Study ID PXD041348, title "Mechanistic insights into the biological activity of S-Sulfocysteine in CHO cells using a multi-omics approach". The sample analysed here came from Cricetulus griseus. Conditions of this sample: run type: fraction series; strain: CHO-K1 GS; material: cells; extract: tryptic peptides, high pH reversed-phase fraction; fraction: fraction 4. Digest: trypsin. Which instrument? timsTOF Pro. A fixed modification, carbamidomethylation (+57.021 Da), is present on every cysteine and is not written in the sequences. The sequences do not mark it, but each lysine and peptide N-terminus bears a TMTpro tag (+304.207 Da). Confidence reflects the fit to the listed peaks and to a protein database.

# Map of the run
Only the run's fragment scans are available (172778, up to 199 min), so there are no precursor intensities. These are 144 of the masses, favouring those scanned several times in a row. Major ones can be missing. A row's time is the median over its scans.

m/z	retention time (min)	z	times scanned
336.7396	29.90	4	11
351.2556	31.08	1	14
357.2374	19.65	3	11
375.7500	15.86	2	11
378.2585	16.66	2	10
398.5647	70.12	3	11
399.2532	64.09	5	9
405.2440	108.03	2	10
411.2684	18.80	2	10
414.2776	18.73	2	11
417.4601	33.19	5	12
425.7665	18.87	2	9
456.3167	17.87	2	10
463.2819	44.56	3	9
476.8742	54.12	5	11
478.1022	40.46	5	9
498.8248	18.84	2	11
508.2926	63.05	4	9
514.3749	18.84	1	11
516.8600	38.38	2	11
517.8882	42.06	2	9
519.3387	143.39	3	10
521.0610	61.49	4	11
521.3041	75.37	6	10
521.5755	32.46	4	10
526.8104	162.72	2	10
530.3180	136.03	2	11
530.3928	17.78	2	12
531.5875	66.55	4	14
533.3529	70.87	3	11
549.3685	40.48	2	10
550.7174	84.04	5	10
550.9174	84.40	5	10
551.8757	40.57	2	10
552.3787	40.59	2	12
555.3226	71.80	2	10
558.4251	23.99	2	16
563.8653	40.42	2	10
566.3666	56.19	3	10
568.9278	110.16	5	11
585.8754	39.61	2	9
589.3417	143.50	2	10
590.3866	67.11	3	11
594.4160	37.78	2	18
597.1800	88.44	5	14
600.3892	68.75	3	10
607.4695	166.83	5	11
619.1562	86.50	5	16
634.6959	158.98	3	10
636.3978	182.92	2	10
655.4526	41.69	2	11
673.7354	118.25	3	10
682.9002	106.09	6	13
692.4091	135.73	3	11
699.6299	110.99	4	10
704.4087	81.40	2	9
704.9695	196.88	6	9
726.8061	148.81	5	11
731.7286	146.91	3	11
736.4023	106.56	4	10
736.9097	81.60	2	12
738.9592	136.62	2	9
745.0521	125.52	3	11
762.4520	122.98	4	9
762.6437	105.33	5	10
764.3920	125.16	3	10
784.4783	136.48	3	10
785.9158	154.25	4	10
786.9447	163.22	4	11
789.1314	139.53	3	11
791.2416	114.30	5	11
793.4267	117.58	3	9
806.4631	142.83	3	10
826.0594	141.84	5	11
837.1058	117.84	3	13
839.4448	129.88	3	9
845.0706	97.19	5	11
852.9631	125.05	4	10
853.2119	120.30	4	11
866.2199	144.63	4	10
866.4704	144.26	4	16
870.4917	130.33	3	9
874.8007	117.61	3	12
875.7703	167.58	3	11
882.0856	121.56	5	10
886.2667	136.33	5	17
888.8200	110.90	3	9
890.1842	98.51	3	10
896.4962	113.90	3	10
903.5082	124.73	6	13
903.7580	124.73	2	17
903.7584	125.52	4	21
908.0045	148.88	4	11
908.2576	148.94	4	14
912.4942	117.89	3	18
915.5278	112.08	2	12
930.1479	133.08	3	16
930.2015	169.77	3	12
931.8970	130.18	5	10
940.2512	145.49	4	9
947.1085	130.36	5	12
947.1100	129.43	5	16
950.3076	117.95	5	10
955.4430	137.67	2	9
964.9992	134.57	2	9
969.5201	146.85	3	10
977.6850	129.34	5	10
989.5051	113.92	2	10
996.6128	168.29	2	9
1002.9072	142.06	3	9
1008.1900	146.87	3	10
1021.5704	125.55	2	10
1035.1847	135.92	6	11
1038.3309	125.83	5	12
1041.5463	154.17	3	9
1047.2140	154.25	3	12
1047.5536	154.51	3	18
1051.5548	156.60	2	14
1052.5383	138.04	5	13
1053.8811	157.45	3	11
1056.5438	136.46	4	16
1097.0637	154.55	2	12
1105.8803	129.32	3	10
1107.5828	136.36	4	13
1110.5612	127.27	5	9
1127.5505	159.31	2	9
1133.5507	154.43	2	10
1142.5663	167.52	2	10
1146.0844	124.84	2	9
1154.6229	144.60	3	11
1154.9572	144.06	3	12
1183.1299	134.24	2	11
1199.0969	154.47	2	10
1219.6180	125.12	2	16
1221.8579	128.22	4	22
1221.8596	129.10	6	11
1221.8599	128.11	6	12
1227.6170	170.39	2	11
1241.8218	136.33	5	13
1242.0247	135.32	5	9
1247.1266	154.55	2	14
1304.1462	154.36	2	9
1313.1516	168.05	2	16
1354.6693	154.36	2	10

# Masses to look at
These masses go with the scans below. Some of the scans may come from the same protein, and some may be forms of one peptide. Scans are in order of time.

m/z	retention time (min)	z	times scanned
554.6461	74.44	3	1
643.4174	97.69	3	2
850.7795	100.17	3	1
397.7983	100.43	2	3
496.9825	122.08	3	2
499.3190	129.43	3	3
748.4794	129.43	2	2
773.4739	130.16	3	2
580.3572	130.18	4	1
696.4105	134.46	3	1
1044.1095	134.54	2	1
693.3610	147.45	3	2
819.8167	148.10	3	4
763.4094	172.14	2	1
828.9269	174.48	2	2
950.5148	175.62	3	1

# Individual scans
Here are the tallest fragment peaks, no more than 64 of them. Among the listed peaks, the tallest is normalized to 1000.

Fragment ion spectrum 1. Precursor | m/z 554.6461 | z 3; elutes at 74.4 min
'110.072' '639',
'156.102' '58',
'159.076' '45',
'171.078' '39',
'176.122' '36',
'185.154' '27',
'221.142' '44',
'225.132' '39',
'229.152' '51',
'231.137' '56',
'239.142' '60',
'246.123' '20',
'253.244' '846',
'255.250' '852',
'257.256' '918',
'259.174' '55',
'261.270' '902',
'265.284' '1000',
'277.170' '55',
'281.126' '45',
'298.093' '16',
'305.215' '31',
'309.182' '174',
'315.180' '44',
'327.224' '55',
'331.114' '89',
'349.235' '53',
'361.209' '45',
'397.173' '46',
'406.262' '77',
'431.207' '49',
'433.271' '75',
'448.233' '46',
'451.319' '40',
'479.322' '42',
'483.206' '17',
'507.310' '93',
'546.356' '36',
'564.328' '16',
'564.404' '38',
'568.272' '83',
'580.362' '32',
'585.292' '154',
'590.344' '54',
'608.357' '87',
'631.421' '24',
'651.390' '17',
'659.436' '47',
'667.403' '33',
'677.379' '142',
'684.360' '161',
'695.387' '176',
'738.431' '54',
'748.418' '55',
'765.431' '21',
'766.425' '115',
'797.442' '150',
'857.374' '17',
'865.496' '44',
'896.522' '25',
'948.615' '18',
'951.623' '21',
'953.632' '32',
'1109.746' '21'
Peptide matches:
1. TTTSAVIVHCLR - firm, 99%
Protein: Liver carboxylesterase 1-like protein (H671_3g9583, A0A061IFE2)
Peaks accounted for:
110.07  immonium H
305.22  intact tag
406.26  b1
431.21  y3-NH3
448.23  y3
507.31  b2
580.36  a3
585.29  y4
590.34  b3-H2O
608.36  b3
677.38  b4-H2O
684.36  y5
695.39  b4
738.43  a5
748.42  b5-H2O
766.43  b5
797.44  y6
865.50  b6

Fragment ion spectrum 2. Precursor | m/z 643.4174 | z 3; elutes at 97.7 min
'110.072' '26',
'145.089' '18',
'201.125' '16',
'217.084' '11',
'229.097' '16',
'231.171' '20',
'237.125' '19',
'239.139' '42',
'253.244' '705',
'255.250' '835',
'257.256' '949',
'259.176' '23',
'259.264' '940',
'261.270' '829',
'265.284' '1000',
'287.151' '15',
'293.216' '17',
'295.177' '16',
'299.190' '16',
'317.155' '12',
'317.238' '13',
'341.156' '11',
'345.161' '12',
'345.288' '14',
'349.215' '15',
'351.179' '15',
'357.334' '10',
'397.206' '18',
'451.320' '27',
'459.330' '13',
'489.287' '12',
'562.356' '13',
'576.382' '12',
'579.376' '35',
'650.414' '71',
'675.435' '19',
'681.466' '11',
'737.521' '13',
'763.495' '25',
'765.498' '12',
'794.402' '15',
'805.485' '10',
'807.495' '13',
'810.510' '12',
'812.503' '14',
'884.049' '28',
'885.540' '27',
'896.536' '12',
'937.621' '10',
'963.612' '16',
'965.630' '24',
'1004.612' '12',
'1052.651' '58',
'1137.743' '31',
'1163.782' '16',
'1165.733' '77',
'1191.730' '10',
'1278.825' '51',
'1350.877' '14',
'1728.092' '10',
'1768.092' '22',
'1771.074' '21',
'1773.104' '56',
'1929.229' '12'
Peptide matches:
1. KVESLIAQK - good, 90%
Protein: Laminin subunit beta-1 (H671_5g13632, A0A061I094)
Peaks accounted for:
451.32  y1
562.36  y2-NH3
579.38  y2
650.41  y3
675.44  b7^2
737.52  b1
763.50  y4
937.62  a3
963.61  y6
965.63  b3
1052.65  b4
1137.74  a5
1165.73  b5
1191.73  y8
1278.83  b6

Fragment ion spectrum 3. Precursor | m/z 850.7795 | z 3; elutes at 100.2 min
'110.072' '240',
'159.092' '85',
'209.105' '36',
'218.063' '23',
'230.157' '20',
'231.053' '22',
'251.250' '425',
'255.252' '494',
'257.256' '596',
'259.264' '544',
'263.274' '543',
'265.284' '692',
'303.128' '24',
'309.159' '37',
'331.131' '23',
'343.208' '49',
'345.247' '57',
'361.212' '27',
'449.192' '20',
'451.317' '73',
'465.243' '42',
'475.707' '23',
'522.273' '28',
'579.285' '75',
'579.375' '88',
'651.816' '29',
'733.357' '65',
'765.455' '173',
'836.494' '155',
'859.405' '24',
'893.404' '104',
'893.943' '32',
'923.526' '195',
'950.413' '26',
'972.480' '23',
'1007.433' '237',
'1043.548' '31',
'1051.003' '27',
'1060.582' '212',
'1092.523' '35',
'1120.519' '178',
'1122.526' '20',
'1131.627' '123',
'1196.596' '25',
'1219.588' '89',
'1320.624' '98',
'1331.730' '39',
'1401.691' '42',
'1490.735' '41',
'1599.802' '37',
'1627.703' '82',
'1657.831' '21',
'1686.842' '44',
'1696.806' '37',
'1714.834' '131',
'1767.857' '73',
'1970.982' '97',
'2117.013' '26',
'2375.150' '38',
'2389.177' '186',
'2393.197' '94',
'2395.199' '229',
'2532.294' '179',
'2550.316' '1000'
Peptide matches:
1. CGGPGCGGLVTVAHSAWQK - firm, 99%
Protein: Laminin subunit beta-1 (H671_5g13632, A0A061I094)
Peaks accounted for:
110.07  immonium H
159.09  immonium W
451.32  y1
465.24  b1
522.27  b2
579.29  b3
579.38  y2
733.36  b5
765.46  y3
836.49  y4
893.40  b6
923.53  y5
950.41  b7
1007.43  b8
1043.55  y18^2
1060.58  y6
1092.52  a9
1120.52  b9
1131.63  y7
1219.59  b10
1320.62  b11
1331.73  y9
1401.69  b12-H2O
1490.74  b13
1686.84  a15
1696.81  b15-H2O
1714.83  b15
1767.86  b16-H2O
2550.32  precursor

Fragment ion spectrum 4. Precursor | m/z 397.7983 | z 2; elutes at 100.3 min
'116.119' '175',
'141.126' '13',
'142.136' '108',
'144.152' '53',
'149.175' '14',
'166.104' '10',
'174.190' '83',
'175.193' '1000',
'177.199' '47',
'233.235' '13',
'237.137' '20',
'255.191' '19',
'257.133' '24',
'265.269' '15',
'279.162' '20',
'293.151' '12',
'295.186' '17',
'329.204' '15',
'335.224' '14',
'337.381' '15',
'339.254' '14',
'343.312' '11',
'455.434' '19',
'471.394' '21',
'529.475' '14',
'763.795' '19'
Peptide matches: unidentified

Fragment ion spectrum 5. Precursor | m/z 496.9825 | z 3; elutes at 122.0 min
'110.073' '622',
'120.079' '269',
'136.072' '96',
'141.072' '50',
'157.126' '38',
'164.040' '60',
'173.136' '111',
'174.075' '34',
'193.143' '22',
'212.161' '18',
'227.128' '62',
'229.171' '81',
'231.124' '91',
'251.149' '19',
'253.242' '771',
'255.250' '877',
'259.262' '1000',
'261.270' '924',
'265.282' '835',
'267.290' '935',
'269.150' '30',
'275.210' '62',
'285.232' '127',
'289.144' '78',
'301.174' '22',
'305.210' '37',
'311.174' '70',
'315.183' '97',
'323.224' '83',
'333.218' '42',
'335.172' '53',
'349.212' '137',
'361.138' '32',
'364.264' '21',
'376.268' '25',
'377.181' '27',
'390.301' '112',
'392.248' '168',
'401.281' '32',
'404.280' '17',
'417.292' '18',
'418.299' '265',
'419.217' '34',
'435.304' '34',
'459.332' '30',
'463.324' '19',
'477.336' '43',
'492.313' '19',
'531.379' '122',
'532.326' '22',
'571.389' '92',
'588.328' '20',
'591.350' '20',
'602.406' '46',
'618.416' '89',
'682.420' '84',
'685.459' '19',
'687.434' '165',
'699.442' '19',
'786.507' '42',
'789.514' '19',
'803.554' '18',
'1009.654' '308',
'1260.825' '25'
Peptide matches:
1. IIATSQGLLIR - tentative, 55%
Protein: Semaphorin-3C (Sema3c, A0A8C2MAL7), if the peptide is right
Peaks accounted for:
305.21  intact tag
390.30  a1
401.28  y3
418.30  b1
531.38  b2
571.39  y5
602.41  b3
682.42  y6-NH3
685.46  b4-H2O
699.44  y6

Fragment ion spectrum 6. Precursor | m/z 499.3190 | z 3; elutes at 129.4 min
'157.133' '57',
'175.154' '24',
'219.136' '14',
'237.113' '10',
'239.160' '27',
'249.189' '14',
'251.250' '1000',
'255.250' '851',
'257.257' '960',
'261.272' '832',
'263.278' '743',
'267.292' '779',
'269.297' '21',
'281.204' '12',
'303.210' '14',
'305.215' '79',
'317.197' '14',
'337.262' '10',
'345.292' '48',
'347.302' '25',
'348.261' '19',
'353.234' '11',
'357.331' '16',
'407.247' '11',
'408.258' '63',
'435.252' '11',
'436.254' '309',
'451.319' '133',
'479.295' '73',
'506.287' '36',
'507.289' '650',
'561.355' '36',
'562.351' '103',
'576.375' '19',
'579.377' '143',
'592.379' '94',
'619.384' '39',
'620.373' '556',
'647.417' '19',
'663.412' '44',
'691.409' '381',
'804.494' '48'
Peptide matches:
1. MAIALLQK - firm, 99%
Protein: Liver carboxylesterase 1-like protein (H671_3g9583, A0A061IFE2)
Peaks accounted for:
305.22  intact tag
408.26  a1
436.25  b1
451.32  y1
479.30  a2
507.29  b2
562.35  y2-NH3
579.38  y2
592.38  a3
620.37  b3
663.41  a4
691.41  b4
804.49  b5

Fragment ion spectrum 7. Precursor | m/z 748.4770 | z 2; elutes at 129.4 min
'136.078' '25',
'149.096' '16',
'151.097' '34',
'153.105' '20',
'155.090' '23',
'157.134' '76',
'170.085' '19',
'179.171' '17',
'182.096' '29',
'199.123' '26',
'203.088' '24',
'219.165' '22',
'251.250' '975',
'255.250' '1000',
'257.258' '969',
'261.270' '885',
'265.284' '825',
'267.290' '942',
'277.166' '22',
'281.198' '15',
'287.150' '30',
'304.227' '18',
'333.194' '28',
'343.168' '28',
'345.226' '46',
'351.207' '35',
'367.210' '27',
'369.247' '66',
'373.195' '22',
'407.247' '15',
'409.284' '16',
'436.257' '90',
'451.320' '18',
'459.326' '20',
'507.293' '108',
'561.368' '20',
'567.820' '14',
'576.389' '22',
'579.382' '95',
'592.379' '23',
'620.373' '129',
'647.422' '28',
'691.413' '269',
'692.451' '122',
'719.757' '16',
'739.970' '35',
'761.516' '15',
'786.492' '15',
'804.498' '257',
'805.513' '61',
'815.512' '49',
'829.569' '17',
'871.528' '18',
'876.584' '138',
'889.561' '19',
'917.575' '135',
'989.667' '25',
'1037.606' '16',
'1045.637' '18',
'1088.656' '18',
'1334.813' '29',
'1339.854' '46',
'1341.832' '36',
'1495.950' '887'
The same neutral mass as scan 6, at another charge and at about the same time. Recurring here: scan 6's b1, b2, b3, b4, b5, y1 and y2.
Peptide matches:
1. MAIALLQK - firm, 99%
Protein: Liver carboxylesterase 1-like protein (H671_3g9583, A0A061IFE2)
Peaks accounted for:
436.26  b1
451.32  y1
507.29  b2
561.37  y2-H2O
579.38  y2
592.38  a3
620.37  b3
691.41  b4
739.97  precursor-NH3^2
786.49  b5-H2O
804.50  b5
876.58  y5
917.58  b6
989.67  y6
1045.64  b7
1495.95  precursor

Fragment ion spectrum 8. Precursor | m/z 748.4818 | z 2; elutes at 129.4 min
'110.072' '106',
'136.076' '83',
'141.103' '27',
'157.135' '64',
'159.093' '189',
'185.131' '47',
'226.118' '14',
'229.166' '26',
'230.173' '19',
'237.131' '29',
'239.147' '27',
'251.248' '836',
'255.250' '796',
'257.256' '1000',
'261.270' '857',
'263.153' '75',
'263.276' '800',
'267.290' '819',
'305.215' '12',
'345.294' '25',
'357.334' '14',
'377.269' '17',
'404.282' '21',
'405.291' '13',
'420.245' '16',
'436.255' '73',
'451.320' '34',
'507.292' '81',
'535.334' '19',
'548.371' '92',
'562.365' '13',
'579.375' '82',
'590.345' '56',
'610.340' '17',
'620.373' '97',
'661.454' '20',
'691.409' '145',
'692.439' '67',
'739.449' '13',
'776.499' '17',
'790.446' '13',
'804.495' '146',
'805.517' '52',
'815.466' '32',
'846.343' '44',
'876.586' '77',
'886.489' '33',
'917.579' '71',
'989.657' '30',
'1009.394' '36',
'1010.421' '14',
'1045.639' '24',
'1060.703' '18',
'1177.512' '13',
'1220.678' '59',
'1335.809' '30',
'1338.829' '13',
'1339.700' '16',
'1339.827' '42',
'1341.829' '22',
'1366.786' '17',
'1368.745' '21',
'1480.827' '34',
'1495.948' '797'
Same precursor as scan 7 and at about the same time. The peaks in common include that scan's b4, b5, b6, b7, y1, y2, y5 and y6.
Peptide matches:
1. MAIALLQK - good, 90%
Protein: Liver carboxylesterase 1-like protein (H671_3g9583, A0A061IFE2)
Peaks accounted for:
305.22  intact tag
436.26  b1
451.32  y1
507.29  b2
579.38  y2
620.37  b3
691.41  b4
776.50  a5
804.50  b5
876.59  y5
917.58  b6
989.66  y6
1045.64  b7
1060.70  y7
1495.95  precursor

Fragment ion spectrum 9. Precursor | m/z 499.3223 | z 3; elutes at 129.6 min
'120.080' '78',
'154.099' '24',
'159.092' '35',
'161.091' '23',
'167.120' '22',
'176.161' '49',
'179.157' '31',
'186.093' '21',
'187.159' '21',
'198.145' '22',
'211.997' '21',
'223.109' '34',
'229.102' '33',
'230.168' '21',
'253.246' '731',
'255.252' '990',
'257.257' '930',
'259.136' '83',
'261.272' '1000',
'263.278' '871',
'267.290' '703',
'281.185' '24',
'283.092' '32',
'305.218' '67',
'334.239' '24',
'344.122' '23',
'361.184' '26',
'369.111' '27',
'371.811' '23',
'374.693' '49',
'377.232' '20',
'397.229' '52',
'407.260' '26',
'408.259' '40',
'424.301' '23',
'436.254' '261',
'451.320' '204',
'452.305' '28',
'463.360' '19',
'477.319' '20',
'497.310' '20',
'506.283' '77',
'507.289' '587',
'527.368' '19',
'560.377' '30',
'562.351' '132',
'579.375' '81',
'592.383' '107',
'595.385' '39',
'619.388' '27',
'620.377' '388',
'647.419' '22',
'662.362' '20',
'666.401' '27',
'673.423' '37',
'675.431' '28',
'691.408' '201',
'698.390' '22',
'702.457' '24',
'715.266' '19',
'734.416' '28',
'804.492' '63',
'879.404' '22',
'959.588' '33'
The same neutral mass as scan 8, at another charge and at about the same time. The peaks in common include scan 8's b1, b2, b3, b4, b5, y1 and y2.
Peptide matches:
1. MAIALLQK - firm, 99%
Protein: Liver carboxylesterase 1-like protein (H671_3g9583, A0A061IFE2)
Peaks accounted for:
408.26  a1
436.25  b1
451.32  y1
507.29  b2
562.35  y2-NH3
579.38  y2
592.38  a3
620.38  b3
675.43  y3-NH3
691.41  b4
804.49  b5

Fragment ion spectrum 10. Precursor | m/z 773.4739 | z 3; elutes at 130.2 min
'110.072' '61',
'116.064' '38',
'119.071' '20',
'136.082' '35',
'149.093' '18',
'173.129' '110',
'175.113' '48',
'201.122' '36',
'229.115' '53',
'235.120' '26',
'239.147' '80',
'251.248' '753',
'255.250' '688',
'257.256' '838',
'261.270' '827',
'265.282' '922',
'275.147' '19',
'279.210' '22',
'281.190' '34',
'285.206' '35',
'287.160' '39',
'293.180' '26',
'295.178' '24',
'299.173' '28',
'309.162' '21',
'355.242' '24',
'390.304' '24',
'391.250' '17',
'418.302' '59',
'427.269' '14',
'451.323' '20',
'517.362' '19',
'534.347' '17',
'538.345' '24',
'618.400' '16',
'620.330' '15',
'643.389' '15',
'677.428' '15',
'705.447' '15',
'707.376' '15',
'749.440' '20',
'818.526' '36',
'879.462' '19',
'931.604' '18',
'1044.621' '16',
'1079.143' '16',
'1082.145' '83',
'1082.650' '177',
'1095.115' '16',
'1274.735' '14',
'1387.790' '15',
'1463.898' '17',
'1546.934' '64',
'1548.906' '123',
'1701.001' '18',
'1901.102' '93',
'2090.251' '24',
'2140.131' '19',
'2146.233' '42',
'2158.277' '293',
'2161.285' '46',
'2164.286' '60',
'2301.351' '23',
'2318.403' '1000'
Peptide matches:
1. ISLSILQQQLGRPEK - good, 90%
Protein: General transcription factor 3C polypeptide 3 (Gtf3c3, G3IKV5)
Peaks accounted for:
390.30  a1
418.30  b1
451.32  y1
677.43  y3
705.45  b4
818.53  b5
931.60  b6
1387.79  y9
1701.00  y12
1901.10  y14
2318.40  precursor

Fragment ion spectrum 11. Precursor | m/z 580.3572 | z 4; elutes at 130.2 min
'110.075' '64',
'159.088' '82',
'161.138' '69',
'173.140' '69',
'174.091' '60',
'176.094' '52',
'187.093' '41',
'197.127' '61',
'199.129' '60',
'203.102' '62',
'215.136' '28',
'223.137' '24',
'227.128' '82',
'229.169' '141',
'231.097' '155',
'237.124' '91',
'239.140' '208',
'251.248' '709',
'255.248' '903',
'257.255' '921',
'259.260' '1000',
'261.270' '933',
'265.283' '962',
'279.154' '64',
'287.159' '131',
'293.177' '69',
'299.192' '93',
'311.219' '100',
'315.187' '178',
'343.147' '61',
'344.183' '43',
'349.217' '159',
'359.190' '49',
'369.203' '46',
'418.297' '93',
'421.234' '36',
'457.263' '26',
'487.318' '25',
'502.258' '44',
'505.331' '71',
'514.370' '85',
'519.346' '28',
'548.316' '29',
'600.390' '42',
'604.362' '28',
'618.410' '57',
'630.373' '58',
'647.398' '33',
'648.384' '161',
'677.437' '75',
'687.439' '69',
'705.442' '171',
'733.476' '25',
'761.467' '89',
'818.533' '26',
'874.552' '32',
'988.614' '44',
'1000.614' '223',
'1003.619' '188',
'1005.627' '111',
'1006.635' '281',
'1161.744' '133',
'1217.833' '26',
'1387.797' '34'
Same neutral mass as scan 10, at another charge and at about the same time. The peaks in common include that scan's b1, b4, b5 and y9.
Peptide matches:
1. ISLSILQQQLGRPEK - good, 90%
Protein: General transcription factor 3C polypeptide 3 (Gtf3c3, G3IKV5)
Peaks accounted for:
418.30  b1
487.32  b2-H2O
505.33  b2
618.41  b3
630.37  y8^2
687.44  b4-H2O
705.44  b4
818.53  b5
1003.62  y6
1387.80  y9

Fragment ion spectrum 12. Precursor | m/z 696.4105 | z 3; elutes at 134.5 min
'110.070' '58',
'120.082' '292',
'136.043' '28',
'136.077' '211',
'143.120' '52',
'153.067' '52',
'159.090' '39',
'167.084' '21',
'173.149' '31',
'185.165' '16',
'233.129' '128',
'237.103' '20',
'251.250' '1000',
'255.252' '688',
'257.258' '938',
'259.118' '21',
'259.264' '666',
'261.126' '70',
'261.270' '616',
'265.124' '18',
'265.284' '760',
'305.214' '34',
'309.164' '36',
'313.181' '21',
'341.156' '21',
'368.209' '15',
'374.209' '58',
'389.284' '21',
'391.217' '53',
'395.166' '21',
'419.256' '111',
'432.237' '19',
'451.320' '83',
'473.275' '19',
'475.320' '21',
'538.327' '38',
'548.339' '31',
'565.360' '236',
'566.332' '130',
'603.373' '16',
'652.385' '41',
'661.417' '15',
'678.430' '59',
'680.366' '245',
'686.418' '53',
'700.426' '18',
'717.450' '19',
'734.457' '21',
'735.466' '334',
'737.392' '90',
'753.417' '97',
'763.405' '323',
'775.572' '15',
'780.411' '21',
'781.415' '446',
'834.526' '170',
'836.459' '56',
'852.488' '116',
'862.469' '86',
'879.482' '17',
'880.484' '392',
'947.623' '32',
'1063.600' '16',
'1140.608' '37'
Peptide matches:
1. NFNTVPYIVGINK - good, 90%
2. NFNTVPYLVGINK - speculative, 10%
Leucine and isoleucine cannot be told apart here.
Protein: Liver carboxylesterase 1-like protein (H671_3g9583, A0A061IFE2)
Peaks accounted for, assuming the first:
120.08  immonium F
136.08  immonium Y
305.21  intact tag
374.21  int. PYI
419.26  b1
451.32  y1
473.28  int. VPYI
538.33  a2
548.34  y2-NH3
565.36  y2
566.33  b2
661.42  y3-NH3
680.37  b3
735.47  y4
753.42  a4
763.41  b4-H2O
781.42  b4
834.53  y5
852.49  a5
862.47  b5-H2O
880.48  b5
947.62  y6
1140.61  b7

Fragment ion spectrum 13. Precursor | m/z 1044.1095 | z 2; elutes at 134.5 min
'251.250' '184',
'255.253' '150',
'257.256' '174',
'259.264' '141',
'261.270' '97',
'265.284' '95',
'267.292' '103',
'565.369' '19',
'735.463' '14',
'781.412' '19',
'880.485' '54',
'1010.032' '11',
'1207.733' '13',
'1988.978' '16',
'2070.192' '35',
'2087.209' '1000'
The same neutral mass as scan 12, at another charge and at about the same time. Recurring here: that scan's b4, b5, y2 and y4.
Peptide matches:
1. NFNTVPYIVGINK - fair, 80%
2. NFNTVPYLVGINK - speculative, 10%
Leucine and isoleucine cannot be told apart here.
Protein: Liver carboxylesterase 1-like protein (H671_3g9583, A0A061IFE2)
Peaks accounted for, assuming the first:
565.37  y2
735.46  y4
781.41  b4
880.49  b5
1207.73  y8
2087.21  precursor

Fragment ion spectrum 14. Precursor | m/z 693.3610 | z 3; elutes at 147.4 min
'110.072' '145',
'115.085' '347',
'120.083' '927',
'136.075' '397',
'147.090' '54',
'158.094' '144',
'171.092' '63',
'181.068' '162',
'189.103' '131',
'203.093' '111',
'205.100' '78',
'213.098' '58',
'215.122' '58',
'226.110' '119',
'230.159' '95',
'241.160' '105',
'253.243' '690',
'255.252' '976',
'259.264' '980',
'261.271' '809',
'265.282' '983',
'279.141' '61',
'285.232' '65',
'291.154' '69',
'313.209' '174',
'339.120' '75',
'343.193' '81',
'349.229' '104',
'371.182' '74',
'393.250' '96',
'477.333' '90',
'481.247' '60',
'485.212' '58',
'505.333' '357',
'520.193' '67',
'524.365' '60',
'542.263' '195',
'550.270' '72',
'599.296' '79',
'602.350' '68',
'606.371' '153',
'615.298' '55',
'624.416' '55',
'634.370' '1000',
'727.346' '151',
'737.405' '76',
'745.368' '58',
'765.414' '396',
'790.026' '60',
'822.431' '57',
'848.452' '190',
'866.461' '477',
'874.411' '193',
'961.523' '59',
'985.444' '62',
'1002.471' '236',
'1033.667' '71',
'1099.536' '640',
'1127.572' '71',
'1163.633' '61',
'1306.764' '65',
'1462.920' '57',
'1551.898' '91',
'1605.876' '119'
Peptide matches:
1. SIEMTIPQFQNFYR - firm, 99%
Protein: COMM domain-containing protein 6 (Commd6, A0A8C2MZI9)
Peaks accounted for:
120.08  immonium F
136.08  immonium Y
158.09  y1-NH3
477.33  a2
505.33  b2
550.27  y8^2
599.30  y4
606.37  a3
634.37  b3
727.35  y5
765.41  b4
848.45  b5-H2O
866.46  b5
874.41  y6
961.52  b6-H2O
985.44  y7-NH3
1002.47  y7
1099.54  y8

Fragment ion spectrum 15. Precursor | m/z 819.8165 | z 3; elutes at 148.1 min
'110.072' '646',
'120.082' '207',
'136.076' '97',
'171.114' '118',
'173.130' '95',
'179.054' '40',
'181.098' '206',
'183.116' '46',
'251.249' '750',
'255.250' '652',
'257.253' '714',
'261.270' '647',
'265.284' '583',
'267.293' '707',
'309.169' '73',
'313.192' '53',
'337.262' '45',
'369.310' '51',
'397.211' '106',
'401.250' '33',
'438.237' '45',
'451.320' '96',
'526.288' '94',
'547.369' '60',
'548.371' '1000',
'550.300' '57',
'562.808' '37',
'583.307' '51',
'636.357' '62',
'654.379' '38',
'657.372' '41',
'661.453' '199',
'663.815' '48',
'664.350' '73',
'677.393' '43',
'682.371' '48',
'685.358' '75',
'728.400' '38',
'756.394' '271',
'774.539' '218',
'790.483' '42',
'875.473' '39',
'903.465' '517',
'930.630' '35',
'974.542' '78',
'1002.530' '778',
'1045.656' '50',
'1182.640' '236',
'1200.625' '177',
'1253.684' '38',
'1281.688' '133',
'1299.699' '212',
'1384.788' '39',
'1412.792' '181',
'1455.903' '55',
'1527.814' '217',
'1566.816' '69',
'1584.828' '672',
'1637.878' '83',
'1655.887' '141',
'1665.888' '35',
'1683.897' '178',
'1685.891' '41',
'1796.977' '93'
Peptide matches:
1. ENHAFVPTVLDGVLLPK - firm, 99%
Protein: Liver carboxylesterase 1-like protein (H671_3g9583, A0A061IFE2)
Peaks accounted for:
110.07  immonium H
120.08  immonium F
451.32  y1
526.29  int. PTVLD
548.37  y2
550.30  b7^2
583.31  int. PTVLDG
661.45  y3
685.36  b3
728.40  a4
756.39  b4
774.54  y4
875.47  a5
903.47  b5
930.63  y6
974.54  a6
1002.53  b6
1045.66  y7
1200.63  b8
1281.69  b9-H2O
1299.70  b9
1384.79  a10
1412.79  b10
1455.90  y11
1527.81  b11
1566.82  b12-H2O
1584.83  b12
1665.89  b13-H2O
1683.90  b13
1796.98  b14

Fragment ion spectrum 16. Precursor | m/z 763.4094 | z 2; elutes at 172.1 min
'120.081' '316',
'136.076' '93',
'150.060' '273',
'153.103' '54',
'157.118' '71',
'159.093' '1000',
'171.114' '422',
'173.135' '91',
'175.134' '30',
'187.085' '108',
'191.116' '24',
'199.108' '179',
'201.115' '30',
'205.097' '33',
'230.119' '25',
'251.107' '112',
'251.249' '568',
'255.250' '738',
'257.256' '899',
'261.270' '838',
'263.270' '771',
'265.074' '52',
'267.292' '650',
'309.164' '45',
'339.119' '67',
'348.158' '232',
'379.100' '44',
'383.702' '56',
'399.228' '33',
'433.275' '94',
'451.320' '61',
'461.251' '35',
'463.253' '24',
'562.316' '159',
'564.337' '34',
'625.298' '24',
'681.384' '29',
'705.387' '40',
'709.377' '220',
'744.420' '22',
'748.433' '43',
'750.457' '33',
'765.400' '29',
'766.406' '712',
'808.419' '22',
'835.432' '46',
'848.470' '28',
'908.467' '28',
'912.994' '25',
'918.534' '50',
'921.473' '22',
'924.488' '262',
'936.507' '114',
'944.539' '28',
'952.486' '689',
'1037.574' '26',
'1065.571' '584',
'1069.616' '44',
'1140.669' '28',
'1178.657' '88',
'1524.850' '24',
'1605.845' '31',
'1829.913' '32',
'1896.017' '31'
Peptide matches:
1. QEFGWLLPTM - fair, 65%
2. QEFGWILPTM - speculative, 35%
Leucine and isoleucine cannot be told apart here.
Protein: Liver carboxylesterase 1-like protein (H671_3g9583, A0A061IFE2)
Peaks accounted for, assuming the first:
120.08  immonium F
150.06  y1
159.09  immonium W
251.11  y2
348.16  y3
433.28  b1
562.32  b2
681.38  a3
709.38  b3
766.41  b4
924.49  a5
952.49  b5
1037.57  a6
1065.57  b6
1178.66  b7

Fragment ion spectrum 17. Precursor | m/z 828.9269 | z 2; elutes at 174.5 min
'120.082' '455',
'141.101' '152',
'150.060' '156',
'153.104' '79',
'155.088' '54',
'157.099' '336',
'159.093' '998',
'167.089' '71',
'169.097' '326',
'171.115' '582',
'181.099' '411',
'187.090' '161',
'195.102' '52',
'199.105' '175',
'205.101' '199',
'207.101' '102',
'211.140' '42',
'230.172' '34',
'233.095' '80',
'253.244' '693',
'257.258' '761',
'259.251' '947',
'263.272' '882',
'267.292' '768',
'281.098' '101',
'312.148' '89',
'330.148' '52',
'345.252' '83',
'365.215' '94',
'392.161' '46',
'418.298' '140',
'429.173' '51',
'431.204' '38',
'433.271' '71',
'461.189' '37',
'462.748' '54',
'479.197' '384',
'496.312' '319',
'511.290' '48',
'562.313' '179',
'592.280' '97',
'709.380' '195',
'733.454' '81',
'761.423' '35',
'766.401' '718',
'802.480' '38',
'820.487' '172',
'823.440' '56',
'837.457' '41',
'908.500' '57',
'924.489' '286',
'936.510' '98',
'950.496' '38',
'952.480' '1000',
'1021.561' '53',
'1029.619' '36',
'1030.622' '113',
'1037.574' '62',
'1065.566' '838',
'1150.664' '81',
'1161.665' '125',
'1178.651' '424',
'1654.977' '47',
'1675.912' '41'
Peptide matches:
1. QEFGWLLPTMM - fair, 65%
2. QEFGWILPTMM - speculative, 35%
Leucine and isoleucine cannot be told apart here.
Protein: Liver carboxylesterase 1-like protein (H671_3g9583, A0A061IFE2)
Peaks accounted for, assuming the first:
120.08  immonium F
150.06  y1
159.09  immonium W
281.10  y2
330.15  int. PTM
433.27  b1
461.19  y4-H2O
479.20  y4
562.31  b2
592.28  y5
709.38  b3
766.40  b4
924.49  a5
952.48  b5
1037.57  a6
1065.57  b6
1178.65  b7

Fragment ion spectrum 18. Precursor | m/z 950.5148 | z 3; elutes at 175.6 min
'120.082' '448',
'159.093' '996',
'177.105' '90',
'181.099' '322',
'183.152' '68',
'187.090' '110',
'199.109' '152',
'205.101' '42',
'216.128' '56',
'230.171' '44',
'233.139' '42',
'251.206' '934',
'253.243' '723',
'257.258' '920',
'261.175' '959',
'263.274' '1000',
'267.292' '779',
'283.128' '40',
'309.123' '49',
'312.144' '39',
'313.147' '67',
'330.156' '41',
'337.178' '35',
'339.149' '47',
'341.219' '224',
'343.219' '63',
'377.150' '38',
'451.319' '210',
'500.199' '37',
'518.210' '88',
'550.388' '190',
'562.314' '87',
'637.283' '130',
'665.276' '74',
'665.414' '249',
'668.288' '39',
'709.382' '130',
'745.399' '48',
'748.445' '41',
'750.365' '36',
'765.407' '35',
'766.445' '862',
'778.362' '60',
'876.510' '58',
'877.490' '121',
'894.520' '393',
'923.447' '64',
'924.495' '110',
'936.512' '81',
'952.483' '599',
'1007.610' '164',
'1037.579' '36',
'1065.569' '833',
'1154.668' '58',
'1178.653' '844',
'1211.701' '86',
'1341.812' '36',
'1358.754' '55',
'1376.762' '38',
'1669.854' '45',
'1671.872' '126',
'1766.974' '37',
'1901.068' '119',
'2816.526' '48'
Peptide matches:
1. QEFGWLLPTMMGFLQTDVK - firm, 99%
Protein: Liver carboxylesterase 1-like protein (H671_3g9583, A0A061IFE2)
Peaks accounted for:
120.08  immonium F
159.09  immonium W
451.32  y1
518.21  int. PTMMG
550.39  y2
562.31  b2
665.28  int. PTMMGF
665.41  y3
709.38  b3
748.45  y4-H2O
876.51  y5-H2O
877.49  y5-NH3
894.52  y5
952.48  b5
1007.61  y6
1037.58  a6
1065.57  b6
1154.67  y7
1178.65  b7
1211.70  y8
1376.76  b9
1671.87  y12

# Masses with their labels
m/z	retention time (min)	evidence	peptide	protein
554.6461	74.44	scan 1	TTTSAVIVHCLR	Liver carboxylesterase 1-like protein (A0A061IFE2)
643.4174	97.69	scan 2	KVESLIAQK	Laminin subunit beta-1 (A0A061I094)
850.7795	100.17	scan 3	CGGPGCGGLVTVAHSAWQK	Laminin subunit beta-1 (A0A061I094)
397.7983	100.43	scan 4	unknown	-
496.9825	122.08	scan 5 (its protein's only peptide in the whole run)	IIATSQGLLIR (uncertain)	Sema3c, if the peptide is right (rests on one peptide)
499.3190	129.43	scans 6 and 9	MAIALLQK	Liver carboxylesterase 1-like protein (A0A061IFE2)
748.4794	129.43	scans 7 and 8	MAIALLQK	Liver carboxylesterase 1-like protein (A0A061IFE2)
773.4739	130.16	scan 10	ISLSILQQQLGRPEK	Gtf3c3
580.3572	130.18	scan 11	ISLSILQQQLGRPEK	Gtf3c3
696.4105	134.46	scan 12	NFNTVPYIVGINK	Liver carboxylesterase 1-like protein (A0A061IFE2)
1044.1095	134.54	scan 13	NFNTVPYIVGINK (I or L uncertain)	Liver carboxylesterase 1-like protein (A0A061IFE2)
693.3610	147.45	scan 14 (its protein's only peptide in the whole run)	SIEMTIPQFQNFYR	Commd6 (rests on one peptide)
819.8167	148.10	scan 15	ENHAFVPTVLDGVLLPK	Liver carboxylesterase 1-like protein (A0A061IFE2)
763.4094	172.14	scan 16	QEFGWLLPTM (I or L uncertain)	Liver carboxylesterase 1-like protein (A0A061IFE2)
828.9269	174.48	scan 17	QEFGWLLPTMM (I or L uncertain)	Liver carboxylesterase 1-like protein (A0A061IFE2)
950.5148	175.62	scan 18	QEFGWLLPTMMGFLQTDVK	Liver carboxylesterase 1-like protein (A0A061IFE2)

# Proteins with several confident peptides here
- Scans 1, 6, 7, 8, 9, 12, 13, 15, 16, 17 and 18: 7 peptides of Liver carboxylesterase 1-like protein (H671_3g9583, A0A061IFE2). These scans cover residues 703-714, 741-757, 767-798 and 803-810 of its 882 residues.
- Scans 2 and 3: 2 peptides of Laminin subunit beta-1 (H671_5g13632, A0A061I094). These scans cover residues 1499-1517 and 1774-1782 of its 1860 residues.